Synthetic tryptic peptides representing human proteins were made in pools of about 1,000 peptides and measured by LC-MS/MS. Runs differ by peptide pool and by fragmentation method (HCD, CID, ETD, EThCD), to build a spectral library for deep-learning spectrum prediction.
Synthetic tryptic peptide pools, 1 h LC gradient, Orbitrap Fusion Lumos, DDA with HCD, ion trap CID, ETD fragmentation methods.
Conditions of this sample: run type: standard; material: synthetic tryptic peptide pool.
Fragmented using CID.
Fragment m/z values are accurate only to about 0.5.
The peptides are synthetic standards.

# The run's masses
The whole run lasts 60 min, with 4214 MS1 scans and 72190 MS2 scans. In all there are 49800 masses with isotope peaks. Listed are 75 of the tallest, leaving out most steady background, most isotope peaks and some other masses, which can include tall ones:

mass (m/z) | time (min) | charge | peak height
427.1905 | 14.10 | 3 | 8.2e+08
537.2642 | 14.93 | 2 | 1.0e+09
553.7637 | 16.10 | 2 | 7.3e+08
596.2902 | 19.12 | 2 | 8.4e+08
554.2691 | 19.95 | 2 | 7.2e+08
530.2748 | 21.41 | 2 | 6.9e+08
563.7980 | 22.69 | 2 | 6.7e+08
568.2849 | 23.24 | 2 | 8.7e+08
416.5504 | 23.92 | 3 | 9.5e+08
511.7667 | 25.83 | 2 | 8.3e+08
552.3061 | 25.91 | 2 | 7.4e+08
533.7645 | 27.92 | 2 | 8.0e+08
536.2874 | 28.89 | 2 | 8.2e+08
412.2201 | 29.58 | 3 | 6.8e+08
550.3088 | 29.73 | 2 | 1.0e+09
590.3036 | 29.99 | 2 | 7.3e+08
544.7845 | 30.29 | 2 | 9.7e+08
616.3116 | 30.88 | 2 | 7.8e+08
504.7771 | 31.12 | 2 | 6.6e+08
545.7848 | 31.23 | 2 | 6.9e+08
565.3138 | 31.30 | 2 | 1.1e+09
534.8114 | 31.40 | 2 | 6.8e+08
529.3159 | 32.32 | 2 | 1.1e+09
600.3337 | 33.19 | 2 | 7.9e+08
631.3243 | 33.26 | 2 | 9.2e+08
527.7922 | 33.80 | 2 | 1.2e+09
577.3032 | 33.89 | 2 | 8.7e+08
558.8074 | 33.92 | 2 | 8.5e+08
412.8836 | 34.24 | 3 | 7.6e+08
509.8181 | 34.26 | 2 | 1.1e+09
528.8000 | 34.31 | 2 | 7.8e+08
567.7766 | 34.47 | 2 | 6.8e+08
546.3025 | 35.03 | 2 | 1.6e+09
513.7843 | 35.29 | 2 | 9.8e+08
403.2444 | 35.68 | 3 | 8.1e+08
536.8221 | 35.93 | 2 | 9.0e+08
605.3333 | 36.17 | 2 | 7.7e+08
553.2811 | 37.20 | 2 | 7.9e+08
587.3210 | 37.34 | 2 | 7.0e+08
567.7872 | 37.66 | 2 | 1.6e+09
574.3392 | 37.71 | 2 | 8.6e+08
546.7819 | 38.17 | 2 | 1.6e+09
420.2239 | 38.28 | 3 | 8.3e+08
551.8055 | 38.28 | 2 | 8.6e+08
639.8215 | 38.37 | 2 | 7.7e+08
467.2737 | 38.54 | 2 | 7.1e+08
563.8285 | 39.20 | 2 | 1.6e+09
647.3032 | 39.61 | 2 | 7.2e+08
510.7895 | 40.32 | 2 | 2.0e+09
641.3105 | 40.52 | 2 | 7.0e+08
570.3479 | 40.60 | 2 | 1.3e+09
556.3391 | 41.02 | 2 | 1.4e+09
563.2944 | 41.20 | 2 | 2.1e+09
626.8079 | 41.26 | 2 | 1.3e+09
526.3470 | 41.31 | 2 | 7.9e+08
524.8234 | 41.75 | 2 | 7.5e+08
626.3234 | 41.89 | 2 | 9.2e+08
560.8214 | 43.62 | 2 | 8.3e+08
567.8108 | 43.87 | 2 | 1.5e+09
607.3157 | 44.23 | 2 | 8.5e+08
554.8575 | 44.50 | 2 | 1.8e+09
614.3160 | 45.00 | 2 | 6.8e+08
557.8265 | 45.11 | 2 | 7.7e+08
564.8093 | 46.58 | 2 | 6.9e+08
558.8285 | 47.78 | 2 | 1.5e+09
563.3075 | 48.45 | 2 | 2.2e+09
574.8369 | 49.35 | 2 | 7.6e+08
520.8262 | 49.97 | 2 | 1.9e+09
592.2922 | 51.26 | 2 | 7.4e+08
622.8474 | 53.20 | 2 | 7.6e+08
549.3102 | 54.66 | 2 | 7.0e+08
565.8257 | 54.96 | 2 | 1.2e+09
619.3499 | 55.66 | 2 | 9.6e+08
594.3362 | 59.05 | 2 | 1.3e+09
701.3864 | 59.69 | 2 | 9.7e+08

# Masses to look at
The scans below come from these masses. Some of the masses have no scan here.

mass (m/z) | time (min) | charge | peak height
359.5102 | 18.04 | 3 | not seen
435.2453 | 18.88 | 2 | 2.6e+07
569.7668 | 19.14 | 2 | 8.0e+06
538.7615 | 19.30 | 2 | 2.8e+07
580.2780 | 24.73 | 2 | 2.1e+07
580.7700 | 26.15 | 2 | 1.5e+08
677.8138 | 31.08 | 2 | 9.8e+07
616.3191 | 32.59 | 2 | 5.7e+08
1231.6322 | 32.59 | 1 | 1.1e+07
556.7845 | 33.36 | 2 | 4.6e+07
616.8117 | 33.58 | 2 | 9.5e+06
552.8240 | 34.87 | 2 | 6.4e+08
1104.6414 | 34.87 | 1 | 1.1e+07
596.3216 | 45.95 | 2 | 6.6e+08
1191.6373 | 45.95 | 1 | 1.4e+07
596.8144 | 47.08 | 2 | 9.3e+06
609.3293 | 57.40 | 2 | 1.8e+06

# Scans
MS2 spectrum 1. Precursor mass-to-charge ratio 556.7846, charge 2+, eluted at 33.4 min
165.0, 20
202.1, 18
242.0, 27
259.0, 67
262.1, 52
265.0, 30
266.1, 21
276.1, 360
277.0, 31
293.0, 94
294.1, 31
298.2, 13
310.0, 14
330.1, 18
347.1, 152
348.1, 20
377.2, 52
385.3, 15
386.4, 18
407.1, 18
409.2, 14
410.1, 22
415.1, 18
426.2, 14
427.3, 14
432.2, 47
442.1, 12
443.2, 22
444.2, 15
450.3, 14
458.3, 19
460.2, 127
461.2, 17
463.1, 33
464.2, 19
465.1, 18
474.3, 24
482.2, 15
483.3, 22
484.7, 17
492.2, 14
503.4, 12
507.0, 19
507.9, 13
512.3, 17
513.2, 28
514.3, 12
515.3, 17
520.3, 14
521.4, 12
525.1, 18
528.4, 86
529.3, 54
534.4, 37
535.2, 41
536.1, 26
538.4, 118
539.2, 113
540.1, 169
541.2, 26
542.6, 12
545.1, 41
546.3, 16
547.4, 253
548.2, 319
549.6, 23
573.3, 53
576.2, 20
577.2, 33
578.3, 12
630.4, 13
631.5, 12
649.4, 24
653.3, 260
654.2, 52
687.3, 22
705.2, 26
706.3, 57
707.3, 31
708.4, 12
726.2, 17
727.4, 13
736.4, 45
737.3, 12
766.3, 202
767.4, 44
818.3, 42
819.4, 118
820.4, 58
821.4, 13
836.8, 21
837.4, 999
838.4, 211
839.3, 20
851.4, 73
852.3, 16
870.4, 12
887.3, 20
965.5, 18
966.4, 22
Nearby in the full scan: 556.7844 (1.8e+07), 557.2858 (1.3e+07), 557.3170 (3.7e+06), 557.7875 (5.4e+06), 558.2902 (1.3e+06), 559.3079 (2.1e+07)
Peptide call: FQAILYDDK
Assignment confidence: 0.99
Alternative assignments: none found
Fragment ions:
259.0 → b_2-NH3
262.1 → y_2
276.1 → b_2
347.1 → b_3
377.2 → y_3
432.2 → a_4
443.2 → b_4-NH3
460.2 → b_4
461.2 → b_4 isotope
483.3 → y_8++
540.1 → y_4
541.2 → y_4 isotope
547.4 → precursor-H2O++
573.3 → b_5
653.3 → y_5
654.2 → y_5 isotope
736.4 → b_6
737.3 → b_6 isotope
766.3 → y_6
767.4 → y_6 isotope
819.4 → y_7-H2O
837.4 → y_7
838.4 → y_7 isotope
851.4 → b_7
852.3 → b_7 isotope
966.4 → b_8

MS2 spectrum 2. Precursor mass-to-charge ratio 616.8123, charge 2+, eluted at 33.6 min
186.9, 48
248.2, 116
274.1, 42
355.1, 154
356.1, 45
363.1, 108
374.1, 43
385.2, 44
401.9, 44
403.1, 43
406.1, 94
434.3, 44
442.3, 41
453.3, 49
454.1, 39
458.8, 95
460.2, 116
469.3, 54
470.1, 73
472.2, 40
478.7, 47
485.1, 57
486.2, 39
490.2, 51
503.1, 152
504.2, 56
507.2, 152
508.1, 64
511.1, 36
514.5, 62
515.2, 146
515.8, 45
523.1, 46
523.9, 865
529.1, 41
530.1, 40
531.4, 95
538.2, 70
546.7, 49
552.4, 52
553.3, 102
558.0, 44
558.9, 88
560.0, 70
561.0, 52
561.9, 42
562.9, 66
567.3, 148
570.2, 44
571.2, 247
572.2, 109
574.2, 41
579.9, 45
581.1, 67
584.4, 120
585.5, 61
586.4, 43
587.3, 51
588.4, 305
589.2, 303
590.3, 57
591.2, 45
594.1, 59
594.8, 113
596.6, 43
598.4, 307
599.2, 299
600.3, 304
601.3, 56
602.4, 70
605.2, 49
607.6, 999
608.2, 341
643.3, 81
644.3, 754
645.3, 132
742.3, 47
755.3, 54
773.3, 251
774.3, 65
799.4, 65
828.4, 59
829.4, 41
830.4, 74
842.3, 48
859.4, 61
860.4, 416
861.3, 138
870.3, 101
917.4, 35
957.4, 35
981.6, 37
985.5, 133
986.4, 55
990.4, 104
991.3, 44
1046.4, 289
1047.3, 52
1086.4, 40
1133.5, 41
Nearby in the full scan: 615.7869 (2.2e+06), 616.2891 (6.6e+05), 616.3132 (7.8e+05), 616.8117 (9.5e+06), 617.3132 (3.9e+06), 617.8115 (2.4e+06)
Peptide call: VSWSEPLAN[Deamidated]TK
Assignment confidence: 0.99
Alternative assignments: none found
Fragment ions:
248.2 → y_2
355.1 → b_3-H2O
356.1 → b_3-H2O isotope
363.1 → y_3
434.3 → y_4
460.2 → b_4
523.9 → y_9++
567.3 → y_10++
571.2 → b_5-H2O
572.2 → b_5-H2O isotope
607.6 → precursor-H2O++
644.3 → y_6
645.3 → y_6 isotope
755.3 → y_7-H2O
773.3 → y_7
774.3 → y_7 isotope
799.4 → b_7
860.4 → y_8
861.3 → y_8 isotope
870.3 → b_8
957.4 → a_9
985.5 → b_9
986.4 → b_9 isotope
1046.4 → y_9
1047.3 → y_9 isotope
1086.4 → b_10
1133.5 → y_10

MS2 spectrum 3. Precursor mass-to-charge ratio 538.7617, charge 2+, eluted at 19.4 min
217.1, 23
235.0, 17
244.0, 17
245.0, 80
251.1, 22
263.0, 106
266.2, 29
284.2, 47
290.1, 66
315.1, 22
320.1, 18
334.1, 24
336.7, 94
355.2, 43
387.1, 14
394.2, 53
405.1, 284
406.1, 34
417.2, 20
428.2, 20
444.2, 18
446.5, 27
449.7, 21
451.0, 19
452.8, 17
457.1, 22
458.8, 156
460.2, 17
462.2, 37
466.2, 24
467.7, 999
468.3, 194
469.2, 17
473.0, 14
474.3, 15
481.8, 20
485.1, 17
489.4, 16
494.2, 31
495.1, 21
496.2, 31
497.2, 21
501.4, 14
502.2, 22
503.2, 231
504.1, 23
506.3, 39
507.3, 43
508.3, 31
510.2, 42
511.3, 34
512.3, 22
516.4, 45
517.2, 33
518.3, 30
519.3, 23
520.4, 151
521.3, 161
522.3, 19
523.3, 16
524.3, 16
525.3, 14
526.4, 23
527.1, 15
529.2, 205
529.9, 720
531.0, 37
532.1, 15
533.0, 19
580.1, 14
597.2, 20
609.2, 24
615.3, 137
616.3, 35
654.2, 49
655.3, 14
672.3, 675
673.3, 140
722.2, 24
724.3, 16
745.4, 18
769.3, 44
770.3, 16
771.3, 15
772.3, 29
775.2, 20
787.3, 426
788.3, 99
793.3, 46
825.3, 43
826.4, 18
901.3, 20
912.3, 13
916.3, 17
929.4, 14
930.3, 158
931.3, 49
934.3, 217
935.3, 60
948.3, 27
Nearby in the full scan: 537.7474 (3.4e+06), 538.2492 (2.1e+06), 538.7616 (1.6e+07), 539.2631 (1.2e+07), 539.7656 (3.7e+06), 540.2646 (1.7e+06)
Peptide call: AAFN[Deamidated]GPYAHK
Assignment confidence: 0.99
Alternative assignments: none found
Fragment ions:
266.2 → y_2-H2O
284.2 → y_2
290.1 → b_3
336.7 → y_6++
355.2 → y_3
405.1 → b_4
406.1 → b_4 isotope
462.2 → b_5
467.7 → y_8++
503.2 → y_9++
518.3 → y_4
529.9 → precursor-H2O++
615.3 → y_5
616.3 → y_5 isotope
672.3 → y_6
673.3 → y_6 isotope
722.2 → b_7
769.3 → y_7-H2O
787.3 → y_7
788.3 → y_7 isotope
793.3 → b_8
930.3 → b_9
931.3 → b_9 isotope
934.3 → y_8
935.3 → y_8 isotope

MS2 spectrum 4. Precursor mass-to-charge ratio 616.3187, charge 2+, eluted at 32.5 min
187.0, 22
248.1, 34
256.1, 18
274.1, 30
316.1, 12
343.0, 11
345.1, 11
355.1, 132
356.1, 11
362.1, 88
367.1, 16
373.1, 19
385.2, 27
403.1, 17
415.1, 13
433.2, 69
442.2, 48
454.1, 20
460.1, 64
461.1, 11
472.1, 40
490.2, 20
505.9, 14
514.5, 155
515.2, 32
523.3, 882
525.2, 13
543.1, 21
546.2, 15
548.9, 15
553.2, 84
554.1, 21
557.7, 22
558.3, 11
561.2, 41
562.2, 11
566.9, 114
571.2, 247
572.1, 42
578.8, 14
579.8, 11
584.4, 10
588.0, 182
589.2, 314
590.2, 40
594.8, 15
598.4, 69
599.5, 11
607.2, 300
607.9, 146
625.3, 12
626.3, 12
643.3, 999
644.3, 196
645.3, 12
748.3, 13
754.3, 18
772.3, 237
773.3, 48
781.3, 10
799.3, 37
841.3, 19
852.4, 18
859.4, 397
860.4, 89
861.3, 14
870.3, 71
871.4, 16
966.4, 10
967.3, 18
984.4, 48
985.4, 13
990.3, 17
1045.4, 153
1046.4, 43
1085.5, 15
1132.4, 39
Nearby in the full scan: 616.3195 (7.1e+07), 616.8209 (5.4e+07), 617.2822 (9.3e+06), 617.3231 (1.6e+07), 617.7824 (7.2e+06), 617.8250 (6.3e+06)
Relative to scan 2, this peptide measures about 0.99 Da lighter. The peaks in common include scan 2's b_4, b_7, b_8, y_2 and y_10++.
Peptide call: VSWSEPLANTK
Assignment confidence: 0.99
Alternative assignments: none found
Fragment ions:
187.0 → b_2
248.1 → y_2
355.1 → b_3-H2O
356.1 → b_3-H2O isotope
362.1 → y_3
433.2 → y_4
442.2 → b_4-H2O
460.1 → b_4
461.1 → b_4 isotope
523.3 → y_9++
557.7 → y_10-H2O++
561.2 → a_5
566.9 → y_10++
571.2 → b_5-H2O
572.1 → b_5-H2O isotope
589.2 → b_5
590.2 → b_5 isotope
607.2 → precursor-H2O++
643.3 → y_6
644.3 → y_6 isotope
772.3 → y_7
773.3 → y_7 isotope
799.3 → b_7
859.4 → y_8
860.4 → y_8 isotope
870.3 → b_8
871.4 → b_8 isotope
984.4 → b_9
985.4 → b_9 isotope
1045.4 → y_9
1046.4 → y_9 isotope
1132.4 → y_10

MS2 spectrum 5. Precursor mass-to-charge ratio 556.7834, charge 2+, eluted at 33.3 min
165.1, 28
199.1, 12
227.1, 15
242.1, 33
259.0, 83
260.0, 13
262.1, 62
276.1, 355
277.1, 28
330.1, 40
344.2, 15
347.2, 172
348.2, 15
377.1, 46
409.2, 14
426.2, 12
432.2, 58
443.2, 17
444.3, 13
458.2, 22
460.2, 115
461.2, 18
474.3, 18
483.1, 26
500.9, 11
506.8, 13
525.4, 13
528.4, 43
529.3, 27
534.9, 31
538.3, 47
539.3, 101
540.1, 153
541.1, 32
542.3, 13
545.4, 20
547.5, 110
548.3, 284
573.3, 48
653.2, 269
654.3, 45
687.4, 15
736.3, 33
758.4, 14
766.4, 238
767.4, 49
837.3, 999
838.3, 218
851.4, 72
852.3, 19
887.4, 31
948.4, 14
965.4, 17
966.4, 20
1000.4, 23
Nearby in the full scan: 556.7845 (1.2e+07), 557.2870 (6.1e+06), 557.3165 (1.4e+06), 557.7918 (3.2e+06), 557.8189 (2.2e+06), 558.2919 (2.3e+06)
Same precursor as scan 1 and at about the same time. Shared peaks include scan 1's b_8, y_2, y_3, y_4, y_5, y_6, y_7 and y_8++.
Peptide call: FQAILYDDK
Assignment confidence: 0.99
Alternative assignments: none found
Fragment ions:
259.0 → b_2-NH3
262.1 → y_2
276.1 → b_2
330.1 → b_3-NH3
347.2 → b_3
377.1 → y_3
432.2 → a_4
460.2 → b_4
461.2 → b_4 isotope
483.1 → y_8++
540.1 → y_4
541.1 → y_4 isotope
547.5 → precursor-H2O++
573.3 → b_5
653.2 → y_5
654.3 → y_5 isotope
736.3 → b_6
766.4 → y_6
767.4 → y_6 isotope
837.3 → y_7
838.3 → y_7 isotope
851.4 → b_7
852.3 → b_7 isotope
966.4 → b_8

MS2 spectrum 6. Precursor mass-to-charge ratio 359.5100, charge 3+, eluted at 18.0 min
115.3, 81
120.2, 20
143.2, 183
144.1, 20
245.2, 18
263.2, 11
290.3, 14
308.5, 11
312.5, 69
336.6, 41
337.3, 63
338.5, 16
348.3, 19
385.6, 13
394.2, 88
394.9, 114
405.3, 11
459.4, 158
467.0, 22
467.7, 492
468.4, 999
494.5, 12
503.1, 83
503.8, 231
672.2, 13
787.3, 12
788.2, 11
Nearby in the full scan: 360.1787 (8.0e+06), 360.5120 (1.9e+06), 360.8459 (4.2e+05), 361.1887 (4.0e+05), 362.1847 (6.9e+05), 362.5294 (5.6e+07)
Same neutral mass as scan 3, at another charge. The peaks in common include scan 3's y_6++, y_8++ and y_9++.
Peptide call: AAFN[Deamidated]GPYAHK
Assignment confidence: 0.99
Alternative assignments: none found
Fragment ions:
115.3 → a_2
120.2 → immonium F
143.2 → b_2
312.5 → y_8+++
336.6 → y_6++
394.2 → y_7++
467.7 → y_8++
503.1 → y_9++

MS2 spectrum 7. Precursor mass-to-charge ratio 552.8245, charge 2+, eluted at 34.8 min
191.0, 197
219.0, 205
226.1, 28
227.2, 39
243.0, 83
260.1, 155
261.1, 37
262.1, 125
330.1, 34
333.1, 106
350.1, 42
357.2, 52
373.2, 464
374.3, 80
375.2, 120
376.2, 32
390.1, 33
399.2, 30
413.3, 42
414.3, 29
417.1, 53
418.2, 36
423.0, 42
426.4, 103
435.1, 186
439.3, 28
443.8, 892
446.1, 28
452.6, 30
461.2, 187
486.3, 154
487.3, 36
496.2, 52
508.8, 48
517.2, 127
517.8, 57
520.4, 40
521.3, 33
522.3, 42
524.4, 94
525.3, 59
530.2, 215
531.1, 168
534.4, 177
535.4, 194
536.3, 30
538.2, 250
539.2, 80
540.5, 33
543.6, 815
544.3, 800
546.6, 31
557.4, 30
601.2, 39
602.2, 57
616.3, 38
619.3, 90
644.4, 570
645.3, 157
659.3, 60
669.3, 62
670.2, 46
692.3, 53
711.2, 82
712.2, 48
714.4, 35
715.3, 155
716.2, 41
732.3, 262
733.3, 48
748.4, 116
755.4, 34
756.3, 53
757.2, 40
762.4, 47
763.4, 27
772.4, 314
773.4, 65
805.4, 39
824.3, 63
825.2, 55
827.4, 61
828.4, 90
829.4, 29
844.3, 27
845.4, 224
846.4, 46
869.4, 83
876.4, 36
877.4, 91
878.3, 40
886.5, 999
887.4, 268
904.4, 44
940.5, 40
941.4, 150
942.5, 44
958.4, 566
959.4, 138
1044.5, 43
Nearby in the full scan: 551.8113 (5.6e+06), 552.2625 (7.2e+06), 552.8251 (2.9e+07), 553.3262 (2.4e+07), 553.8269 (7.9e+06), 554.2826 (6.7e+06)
Peptide call: AFNQSAILIK
Assignment confidence: 0.99
Alternative assignments: none found
Fragment ions:
191.0 → a_2
219.0 → b_2
243.0 → y_2-NH3
260.1 → y_2
333.1 → b_3
373.2 → y_3
374.3 → y_3 isotope
443.8 → y_8++
461.2 → b_4
486.3 → y_4
487.3 → y_4 isotope
517.2 → y_9++
530.2 → b_5-H2O
543.6 → precursor-H2O++
557.4 → y_5
601.2 → b_6-H2O
602.2 → b_6-NH3
619.3 → b_6
644.4 → y_6
645.3 → y_6 isotope
715.3 → b_7-NH3
716.2 → b_7-NH3 isotope
732.3 → b_7
733.3 → b_7 isotope
755.4 → y_7-NH3
772.4 → y_7
773.4 → y_7 isotope
827.4 → b_8-H2O
828.4 → b_8-NH3
829.4 → b_8-NH3 isotope
845.4 → b_8
846.4 → b_8 isotope
869.4 → y_8-NH3
886.5 → y_8
887.4 → y_8 isotope
940.5 → b_9-H2O
941.4 → b_9-NH3
942.5 → b_9-NH3 isotope
958.4 → b_9
959.4 → b_9 isotope

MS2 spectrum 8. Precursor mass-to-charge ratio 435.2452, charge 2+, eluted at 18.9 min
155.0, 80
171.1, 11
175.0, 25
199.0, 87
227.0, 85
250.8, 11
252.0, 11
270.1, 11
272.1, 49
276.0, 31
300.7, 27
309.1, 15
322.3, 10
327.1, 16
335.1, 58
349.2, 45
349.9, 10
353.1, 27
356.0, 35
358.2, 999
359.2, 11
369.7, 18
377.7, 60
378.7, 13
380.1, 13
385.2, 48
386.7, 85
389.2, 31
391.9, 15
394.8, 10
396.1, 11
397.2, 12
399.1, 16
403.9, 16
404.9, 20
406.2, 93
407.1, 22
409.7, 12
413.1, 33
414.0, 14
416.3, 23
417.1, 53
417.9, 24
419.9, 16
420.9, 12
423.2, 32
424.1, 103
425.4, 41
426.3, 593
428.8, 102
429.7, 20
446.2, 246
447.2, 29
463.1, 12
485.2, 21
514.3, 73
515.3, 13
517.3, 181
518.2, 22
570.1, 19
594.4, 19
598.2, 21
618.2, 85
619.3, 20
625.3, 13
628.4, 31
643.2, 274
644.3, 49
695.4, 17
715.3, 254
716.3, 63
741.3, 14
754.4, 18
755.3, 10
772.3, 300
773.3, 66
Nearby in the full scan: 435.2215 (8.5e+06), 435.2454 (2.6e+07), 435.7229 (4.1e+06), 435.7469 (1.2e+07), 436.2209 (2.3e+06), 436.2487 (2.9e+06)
Peptide call: PGPTAGLTR
Assignment confidence: 0.99
Alternative assignments: none found
Fragment ions:
155.0 → b_2
175.0 → y_1
276.0 → y_2
335.1 → b_4-H2O
353.1 → b_4
358.2 → y_7++
386.7 → y_8++
389.2 → y_3
406.2 → b_5-H2O
407.1 → b_5-H2O isotope
424.1 → b_5
426.3 → precursor-H2O++
446.2 → y_4
447.2 → y_4 isotope
517.3 → y_5
518.2 → y_5 isotope
618.2 → y_6
619.3 → y_6 isotope
715.3 → y_7
716.3 → y_7 isotope
772.3 → y_8
773.3 → y_8 isotope

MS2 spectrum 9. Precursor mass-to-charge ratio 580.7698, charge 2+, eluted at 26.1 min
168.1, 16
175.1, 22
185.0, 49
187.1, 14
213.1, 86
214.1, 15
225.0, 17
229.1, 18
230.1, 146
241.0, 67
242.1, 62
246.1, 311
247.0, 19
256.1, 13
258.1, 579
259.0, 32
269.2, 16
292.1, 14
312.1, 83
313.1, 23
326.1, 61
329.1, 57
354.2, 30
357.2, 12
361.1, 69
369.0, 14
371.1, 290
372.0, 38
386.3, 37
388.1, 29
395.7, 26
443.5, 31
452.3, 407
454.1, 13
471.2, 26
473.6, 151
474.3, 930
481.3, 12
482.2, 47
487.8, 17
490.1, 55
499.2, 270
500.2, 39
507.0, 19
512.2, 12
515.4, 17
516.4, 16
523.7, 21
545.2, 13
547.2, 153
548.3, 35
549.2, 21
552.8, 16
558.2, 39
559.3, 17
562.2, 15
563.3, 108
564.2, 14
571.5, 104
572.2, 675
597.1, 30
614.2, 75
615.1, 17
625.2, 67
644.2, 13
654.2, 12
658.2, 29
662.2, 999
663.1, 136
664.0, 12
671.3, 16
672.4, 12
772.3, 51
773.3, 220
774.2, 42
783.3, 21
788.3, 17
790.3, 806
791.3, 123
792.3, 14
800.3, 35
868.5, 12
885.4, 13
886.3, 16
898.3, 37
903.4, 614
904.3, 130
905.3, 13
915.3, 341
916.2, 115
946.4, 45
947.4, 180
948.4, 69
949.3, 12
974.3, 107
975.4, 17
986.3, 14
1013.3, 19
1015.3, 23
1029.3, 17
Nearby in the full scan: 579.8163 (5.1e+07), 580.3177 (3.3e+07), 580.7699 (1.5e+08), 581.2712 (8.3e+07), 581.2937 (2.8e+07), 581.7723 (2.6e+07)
Peptide call: WAIQN[Deamidated]GEDAR
Assignment confidence: 0.99
Alternative assignments: none found
Fragment ions:
175.1 → y_1
230.1 → a_2
246.1 → y_2
258.1 → b_2
361.1 → y_3
371.1 → b_3
372.0 → b_3 isotope
395.7 → y_7++
452.3 → y_8++
471.2 → a_4
482.2 → b_4-NH3
490.1 → y_4
499.2 → b_4
500.2 → b_4 isotope
547.2 → y_5
548.3 → y_5 isotope
572.2 → precursor-H2O++
597.1 → b_5-NH3
614.2 → b_5
615.1 → b_5 isotope
662.2 → y_6
663.1 → y_6 isotope
773.3 → y_7-NH3
774.2 → y_7-NH3 isotope
783.3 → b_7-NH3
790.3 → y_7
791.3 → y_7 isotope
800.3 → b_7
898.3 → b_8-NH3
903.4 → y_8
904.3 → y_8 isotope
915.3 → b_8
916.2 → b_8 isotope
974.3 → y_9
975.4 → y_9 isotope

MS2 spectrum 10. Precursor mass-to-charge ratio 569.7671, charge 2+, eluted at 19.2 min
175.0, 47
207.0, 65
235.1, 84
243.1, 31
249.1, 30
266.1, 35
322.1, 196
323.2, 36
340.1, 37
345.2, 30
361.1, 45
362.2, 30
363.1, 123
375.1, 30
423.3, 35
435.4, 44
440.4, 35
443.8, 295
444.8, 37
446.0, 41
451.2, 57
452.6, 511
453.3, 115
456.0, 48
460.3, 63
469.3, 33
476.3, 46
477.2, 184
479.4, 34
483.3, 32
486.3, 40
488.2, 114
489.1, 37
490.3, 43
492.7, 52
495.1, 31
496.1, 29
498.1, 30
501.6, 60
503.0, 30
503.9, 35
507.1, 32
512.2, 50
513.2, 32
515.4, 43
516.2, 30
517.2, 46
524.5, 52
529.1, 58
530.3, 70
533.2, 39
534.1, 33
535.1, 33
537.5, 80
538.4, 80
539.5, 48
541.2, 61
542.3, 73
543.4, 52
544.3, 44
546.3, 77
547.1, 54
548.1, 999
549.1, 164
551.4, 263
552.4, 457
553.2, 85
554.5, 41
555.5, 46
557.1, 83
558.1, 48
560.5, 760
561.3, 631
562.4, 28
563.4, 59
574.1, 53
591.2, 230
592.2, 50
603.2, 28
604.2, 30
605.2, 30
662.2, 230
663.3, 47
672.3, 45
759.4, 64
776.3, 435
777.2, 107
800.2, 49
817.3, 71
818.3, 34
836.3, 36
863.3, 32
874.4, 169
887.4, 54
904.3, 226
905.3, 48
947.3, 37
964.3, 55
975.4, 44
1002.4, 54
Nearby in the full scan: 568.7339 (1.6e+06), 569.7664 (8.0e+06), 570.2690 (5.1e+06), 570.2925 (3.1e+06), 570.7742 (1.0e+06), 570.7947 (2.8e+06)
Peptide call: YAQNNPEFR
Assignment confidence: 0.99
Alternative assignments: none found
Fragment ions:
175.0 → y_1
207.0 → a_2
235.1 → b_2
322.1 → y_2
345.2 → b_3-H2O
363.1 → b_3
443.8 → y_7-H2O++
451.2 → y_3
452.6 → y_7++
477.2 → b_4
488.2 → y_8++
530.3 → y_4-H2O
548.1 → y_4
549.1 → y_4 isotope
560.5 → precursor-H2O++
574.1 → b_5-NH3
591.2 → b_5
592.2 → b_5 isotope
662.2 → y_5
663.3 → y_5 isotope
776.3 → y_6
777.2 → y_6 isotope
800.2 → b_7-NH3
817.3 → b_7
818.3 → b_7 isotope
904.3 → y_7
905.3 → y_7 isotope
947.3 → b_8-NH3
964.3 → b_8
975.4 → y_8

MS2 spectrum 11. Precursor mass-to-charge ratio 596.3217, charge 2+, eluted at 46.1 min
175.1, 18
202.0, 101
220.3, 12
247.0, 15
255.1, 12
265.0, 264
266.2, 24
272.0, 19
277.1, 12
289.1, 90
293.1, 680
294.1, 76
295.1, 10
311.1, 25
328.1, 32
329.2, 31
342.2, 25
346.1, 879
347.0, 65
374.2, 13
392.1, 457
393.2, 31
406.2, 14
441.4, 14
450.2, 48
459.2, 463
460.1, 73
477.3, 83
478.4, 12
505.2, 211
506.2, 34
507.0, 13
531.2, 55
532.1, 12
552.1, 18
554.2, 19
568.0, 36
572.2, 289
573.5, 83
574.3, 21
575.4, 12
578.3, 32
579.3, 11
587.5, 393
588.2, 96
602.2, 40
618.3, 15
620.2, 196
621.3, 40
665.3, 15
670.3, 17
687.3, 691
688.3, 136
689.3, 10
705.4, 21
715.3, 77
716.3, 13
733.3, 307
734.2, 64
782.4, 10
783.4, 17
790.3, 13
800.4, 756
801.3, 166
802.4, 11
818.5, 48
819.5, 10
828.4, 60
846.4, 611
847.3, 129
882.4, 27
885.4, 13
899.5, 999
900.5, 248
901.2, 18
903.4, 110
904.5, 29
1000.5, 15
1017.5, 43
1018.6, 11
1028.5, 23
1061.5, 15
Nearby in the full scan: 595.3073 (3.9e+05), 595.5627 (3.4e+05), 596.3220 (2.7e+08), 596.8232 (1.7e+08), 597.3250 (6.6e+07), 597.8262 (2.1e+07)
Peptide call: YEVLDLLGNR
Assignment confidence: 0.99
Alternative assignments: none found
Fragment ions:
265.0 → a_2
289.1 → y_2
293.1 → b_2
328.1 → y_3-H2O
346.1 → y_3
392.1 → b_3
393.2 → b_3 isotope
450.2 → y_8++
459.2 → y_4
460.1 → y_4 isotope
477.3 → a_4
505.2 → b_4
506.2 → b_4 isotope
572.2 → y_5
587.5 → precursor-H2O++
588.2 → precursor-NH3++
602.2 → b_5-H2O
620.2 → b_5
621.3 → b_5 isotope
687.3 → y_6
688.3 → y_6 isotope
705.4 → a_6
715.3 → b_6-H2O
716.3 → b_6-H2O isotope
733.3 → b_6
734.2 → b_6 isotope
800.4 → y_7
801.3 → y_7 isotope
828.4 → b_7-H2O
846.4 → b_7
847.3 → b_7 isotope
882.4 → y_8-NH3
899.5 → y_8
900.5 → y_8 isotope
903.4 → b_8
904.5 → b_8 isotope
1017.5 → b_9
1018.6 → b_9 isotope
1028.5 → y_9

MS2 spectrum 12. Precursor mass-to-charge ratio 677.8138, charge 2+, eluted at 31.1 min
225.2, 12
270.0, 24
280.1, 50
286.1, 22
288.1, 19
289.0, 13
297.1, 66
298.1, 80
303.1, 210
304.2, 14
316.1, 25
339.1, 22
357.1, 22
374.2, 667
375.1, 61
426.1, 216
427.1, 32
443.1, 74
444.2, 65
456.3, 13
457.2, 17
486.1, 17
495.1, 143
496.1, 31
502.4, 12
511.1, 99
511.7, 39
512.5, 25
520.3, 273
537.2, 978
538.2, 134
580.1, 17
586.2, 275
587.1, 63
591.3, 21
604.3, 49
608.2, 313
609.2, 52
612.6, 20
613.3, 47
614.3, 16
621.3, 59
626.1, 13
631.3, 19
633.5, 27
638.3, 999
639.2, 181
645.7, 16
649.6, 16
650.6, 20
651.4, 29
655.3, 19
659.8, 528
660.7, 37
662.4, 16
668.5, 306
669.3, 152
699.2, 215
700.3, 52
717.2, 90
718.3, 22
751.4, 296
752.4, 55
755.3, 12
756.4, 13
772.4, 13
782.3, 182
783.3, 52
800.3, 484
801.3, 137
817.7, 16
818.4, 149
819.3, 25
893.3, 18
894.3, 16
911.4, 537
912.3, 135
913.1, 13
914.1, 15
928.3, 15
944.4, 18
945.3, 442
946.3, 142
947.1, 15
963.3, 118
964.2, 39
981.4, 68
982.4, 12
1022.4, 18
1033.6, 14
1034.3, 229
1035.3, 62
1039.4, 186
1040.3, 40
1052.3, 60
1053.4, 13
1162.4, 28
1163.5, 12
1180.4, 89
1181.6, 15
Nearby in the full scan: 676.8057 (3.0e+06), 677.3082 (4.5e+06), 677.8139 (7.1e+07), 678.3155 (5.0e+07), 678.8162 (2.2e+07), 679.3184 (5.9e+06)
Peptide call: EWQC[Carbamidomethyl]LTYAQR
Assignment confidence: 0.99
Alternative assignments: none found
Fragment ions:
286.1 → y_2-NH3
298.1 → b_2-H2O
303.1 → y_2
316.1 → b_2
357.1 → y_3-NH3
374.2 → y_3
375.1 → y_3 isotope
426.1 → b_3-H2O
444.2 → b_3
520.3 → y_8++ or y_4-NH3
537.2 → y_4
538.2 → y_4 isotope
586.2 → b_4-H2O
613.3 → y_9++
621.3 → y_5-NH3
638.3 → y_5
639.2 → y_5 isotope
668.5 → precursor-H2O++
699.2 → b_5-H2O
717.2 → b_5
718.3 → b_5 isotope
751.4 → y_6
752.4 → y_6 isotope
800.3 → b_6-H2O
818.4 → b_6
819.3 → b_6 isotope
911.4 → y_7
912.3 → y_7 isotope
963.3 → b_7-H2O
964.2 → b_7-H2O isotope
981.4 → b_7
982.4 → b_7 isotope
1034.3 → b_8-H2O
1039.4 → y_8
1040.3 → y_8 isotope
1052.3 → b_8
1053.4 → b_8 isotope
1162.4 → b_9-H2O
1180.4 → b_9
1181.6 → b_9 isotope

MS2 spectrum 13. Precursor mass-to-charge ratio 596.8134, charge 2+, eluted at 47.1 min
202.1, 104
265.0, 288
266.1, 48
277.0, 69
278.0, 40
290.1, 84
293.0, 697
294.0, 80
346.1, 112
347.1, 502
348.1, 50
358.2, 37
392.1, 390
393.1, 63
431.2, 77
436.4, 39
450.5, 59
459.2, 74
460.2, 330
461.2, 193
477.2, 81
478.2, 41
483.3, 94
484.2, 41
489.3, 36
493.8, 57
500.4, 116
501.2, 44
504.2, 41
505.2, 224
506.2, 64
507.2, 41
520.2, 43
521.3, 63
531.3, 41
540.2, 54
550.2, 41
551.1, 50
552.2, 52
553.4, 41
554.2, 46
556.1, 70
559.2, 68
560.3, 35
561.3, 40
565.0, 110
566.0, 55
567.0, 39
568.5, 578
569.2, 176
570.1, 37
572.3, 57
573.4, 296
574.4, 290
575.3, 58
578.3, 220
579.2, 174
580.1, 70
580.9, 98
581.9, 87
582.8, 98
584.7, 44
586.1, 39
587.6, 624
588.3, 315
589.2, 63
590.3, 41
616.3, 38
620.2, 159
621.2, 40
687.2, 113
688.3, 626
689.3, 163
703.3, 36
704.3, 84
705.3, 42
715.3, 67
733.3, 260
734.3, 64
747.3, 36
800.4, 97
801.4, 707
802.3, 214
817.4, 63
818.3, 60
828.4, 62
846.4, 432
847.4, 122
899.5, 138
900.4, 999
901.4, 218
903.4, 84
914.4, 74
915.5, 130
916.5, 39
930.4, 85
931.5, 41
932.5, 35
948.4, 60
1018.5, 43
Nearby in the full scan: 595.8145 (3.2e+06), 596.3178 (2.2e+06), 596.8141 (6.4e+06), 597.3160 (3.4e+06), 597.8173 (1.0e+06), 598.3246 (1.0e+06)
Against scan 11, the neutral mass is about 0.98 Da heavier. Shared peaks include scan 11's b_2, b_3, b_4, b_5, b_6, b_7 and b_8.
Peptide call: YEVLDLLGN[Deamidated]R
Assignment confidence: 0.99
Alternative assignments: none found
Fragment ions:
265.0 → a_2
290.1 → y_2
293.0 → b_2
347.1 → y_3
392.1 → b_3
393.1 → b_3 isotope
460.2 → y_4
477.2 → a_4
505.2 → b_4
506.2 → b_4 isotope
573.4 → y_5
587.6 → precursor-H2O++
620.2 → b_5
621.2 → b_5 isotope
688.3 → y_6
689.3 → y_6 isotope
715.3 → b_6-H2O
733.3 → b_6
734.3 → b_6 isotope
801.4 → y_7
802.3 → y_7 isotope
828.4 → b_7-H2O
846.4 → b_7
847.4 → b_7 isotope
900.4 → y_8
901.4 → y_8 isotope
903.4 → b_8
1018.5 → b_9

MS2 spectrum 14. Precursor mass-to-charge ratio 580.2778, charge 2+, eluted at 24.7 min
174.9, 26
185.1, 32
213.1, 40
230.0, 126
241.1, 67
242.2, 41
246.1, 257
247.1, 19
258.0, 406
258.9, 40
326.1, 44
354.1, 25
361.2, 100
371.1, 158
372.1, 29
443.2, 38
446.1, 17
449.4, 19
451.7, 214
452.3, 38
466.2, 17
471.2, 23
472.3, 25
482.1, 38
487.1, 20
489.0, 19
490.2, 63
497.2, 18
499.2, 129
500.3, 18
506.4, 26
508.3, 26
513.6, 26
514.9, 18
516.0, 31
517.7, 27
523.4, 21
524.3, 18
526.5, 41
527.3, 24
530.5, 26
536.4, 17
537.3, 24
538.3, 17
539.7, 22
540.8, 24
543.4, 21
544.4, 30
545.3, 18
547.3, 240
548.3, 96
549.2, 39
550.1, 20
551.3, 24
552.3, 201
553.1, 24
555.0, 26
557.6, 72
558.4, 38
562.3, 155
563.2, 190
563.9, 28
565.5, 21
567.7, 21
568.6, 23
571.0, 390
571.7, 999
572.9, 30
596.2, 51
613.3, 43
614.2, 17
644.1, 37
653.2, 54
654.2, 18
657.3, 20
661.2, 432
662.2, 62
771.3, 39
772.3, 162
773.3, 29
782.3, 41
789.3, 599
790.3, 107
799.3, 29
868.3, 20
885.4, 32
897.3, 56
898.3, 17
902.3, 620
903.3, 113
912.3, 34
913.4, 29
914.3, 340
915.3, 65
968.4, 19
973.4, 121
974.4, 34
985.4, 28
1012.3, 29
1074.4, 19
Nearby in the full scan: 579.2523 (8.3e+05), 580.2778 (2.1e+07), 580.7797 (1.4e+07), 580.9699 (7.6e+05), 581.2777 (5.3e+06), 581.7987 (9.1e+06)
Compared with scan 9, the neutral mass is about 0.98 Da lighter. Shared peaks include scan 9's b_2, b_3, b_4, y_1, y_2, y_3, y_4 and y_5.
Peptide call: WAIQNGEDAR
Assignment confidence: 0.99
Alternative assignments: none found
Fragment ions:
174.9 → y_1
230.0 → a_2
246.1 → y_2
258.0 → b_2
361.2 → y_3
371.1 → b_3
372.1 → b_3 isotope
451.7 → y_8++
471.2 → a_4
482.1 → b_4-NH3
490.2 → y_4
499.2 → b_4
500.3 → b_4 isotope
547.3 → y_5
548.3 → y_5 isotope
571.0 → precursor-H2O++
596.2 → b_5-NH3
613.3 → b_5
614.2 → b_5 isotope
653.2 → b_6-NH3
654.2 → b_6-NH3 isotope
661.2 → y_6
662.2 → y_6 isotope
772.3 → y_7-NH3
773.3 → y_7-NH3 isotope
782.3 → b_7-NH3
789.3 → y_7
790.3 → y_7 isotope
799.3 → b_7
885.4 → y_8-NH3
897.3 → b_8-NH3
898.3 → b_8-NH3 isotope
902.3 → y_8
903.3 → y_8 isotope
914.3 → b_8
915.3 → b_8 isotope
973.4 → y_9
974.4 → y_9 isotope
985.4 → b_9

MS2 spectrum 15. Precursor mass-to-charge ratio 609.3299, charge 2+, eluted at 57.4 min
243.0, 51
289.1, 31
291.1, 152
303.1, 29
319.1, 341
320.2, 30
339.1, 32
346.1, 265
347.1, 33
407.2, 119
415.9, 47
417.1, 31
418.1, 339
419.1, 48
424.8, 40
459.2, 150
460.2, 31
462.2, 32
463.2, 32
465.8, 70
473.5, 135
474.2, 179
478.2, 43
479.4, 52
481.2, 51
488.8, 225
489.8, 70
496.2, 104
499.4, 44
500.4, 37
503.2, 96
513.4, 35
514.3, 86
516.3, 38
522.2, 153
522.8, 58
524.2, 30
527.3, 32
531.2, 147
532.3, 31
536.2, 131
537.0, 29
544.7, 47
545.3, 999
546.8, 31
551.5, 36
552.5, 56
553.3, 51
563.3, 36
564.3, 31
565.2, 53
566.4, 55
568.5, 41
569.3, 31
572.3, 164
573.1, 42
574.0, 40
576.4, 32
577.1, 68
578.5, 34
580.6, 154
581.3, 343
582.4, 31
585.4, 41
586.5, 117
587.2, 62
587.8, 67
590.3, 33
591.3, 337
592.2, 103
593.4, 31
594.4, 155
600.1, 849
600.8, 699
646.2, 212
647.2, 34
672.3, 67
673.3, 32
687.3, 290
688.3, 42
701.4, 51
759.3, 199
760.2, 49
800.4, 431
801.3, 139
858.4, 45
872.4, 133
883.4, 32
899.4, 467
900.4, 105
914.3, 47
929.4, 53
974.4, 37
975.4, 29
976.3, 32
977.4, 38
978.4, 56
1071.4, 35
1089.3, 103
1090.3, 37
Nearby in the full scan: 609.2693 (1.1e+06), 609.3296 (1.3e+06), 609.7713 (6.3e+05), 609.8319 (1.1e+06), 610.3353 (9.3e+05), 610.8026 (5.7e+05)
Against scan 11, the neutral mass is about 26.02 Da heavier. Recurring here: scan 11's y_2, y_3, y_4, y_5, y_6, y_7 and y_8. Shifted by that mass: scan 11's b_2 to 319.1, b_3 to 418.1, b_4 to 531.2, b_5 to 646.2, b_6 to 759.3.
Peptide call: [Delta:H(2)C(2)]-YEVLDLLGNR
Assignment confidence: 0.85
Alternative assignments: none found
Fragment ions:
289.1 → y_2
291.1 → a_2
319.1 → b_2
346.1 → y_3
418.1 → b_3
419.1 → b_3 isotope
459.2 → y_4
460.2 → y_4 isotope
503.2 → a_4
531.2 → b_4
532.3 → b_4 isotope
572.3 → y_5
573.1 → y_5 isotope
600.1 → precursor-H2O++
646.2 → b_5
647.2 → b_5 isotope
687.3 → y_6
688.3 → y_6 isotope
759.3 → b_6
760.2 → b_6 isotope
800.4 → y_7
801.3 → y_7 isotope
872.4 → b_7
899.4 → y_8
900.4 → y_8 isotope
929.4 → b_8

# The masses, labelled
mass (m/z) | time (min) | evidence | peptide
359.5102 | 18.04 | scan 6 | AAFN[Deamidated]GPYAHK
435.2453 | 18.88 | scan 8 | PGPTAGLTR
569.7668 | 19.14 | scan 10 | YAQNNPEFR
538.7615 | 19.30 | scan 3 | AAFN[Deamidated]GPYAHK
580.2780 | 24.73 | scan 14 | WAIQNGEDAR
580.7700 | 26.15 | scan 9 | WAIQN[Deamidated]GEDAR
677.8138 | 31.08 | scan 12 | EWQC[Carbamidomethyl]LTYAQR
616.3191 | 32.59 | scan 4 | VSWSEPLANTK
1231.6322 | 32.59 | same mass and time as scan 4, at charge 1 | VSWSEPLANTK
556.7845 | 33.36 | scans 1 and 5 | FQAILYDDK
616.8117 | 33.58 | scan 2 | VSWSEPLAN[Deamidated]TK
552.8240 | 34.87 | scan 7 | AFNQSAILIK
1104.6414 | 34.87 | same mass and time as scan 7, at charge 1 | AFNQSAILIK
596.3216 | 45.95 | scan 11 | YEVLDLLGNR
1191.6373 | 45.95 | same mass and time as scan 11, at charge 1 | YEVLDLLGNR
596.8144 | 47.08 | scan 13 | YEVLDLLGN[Deamidated]R
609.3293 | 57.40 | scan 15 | [Delta:H(2)C(2)]-YEVLDLLGNR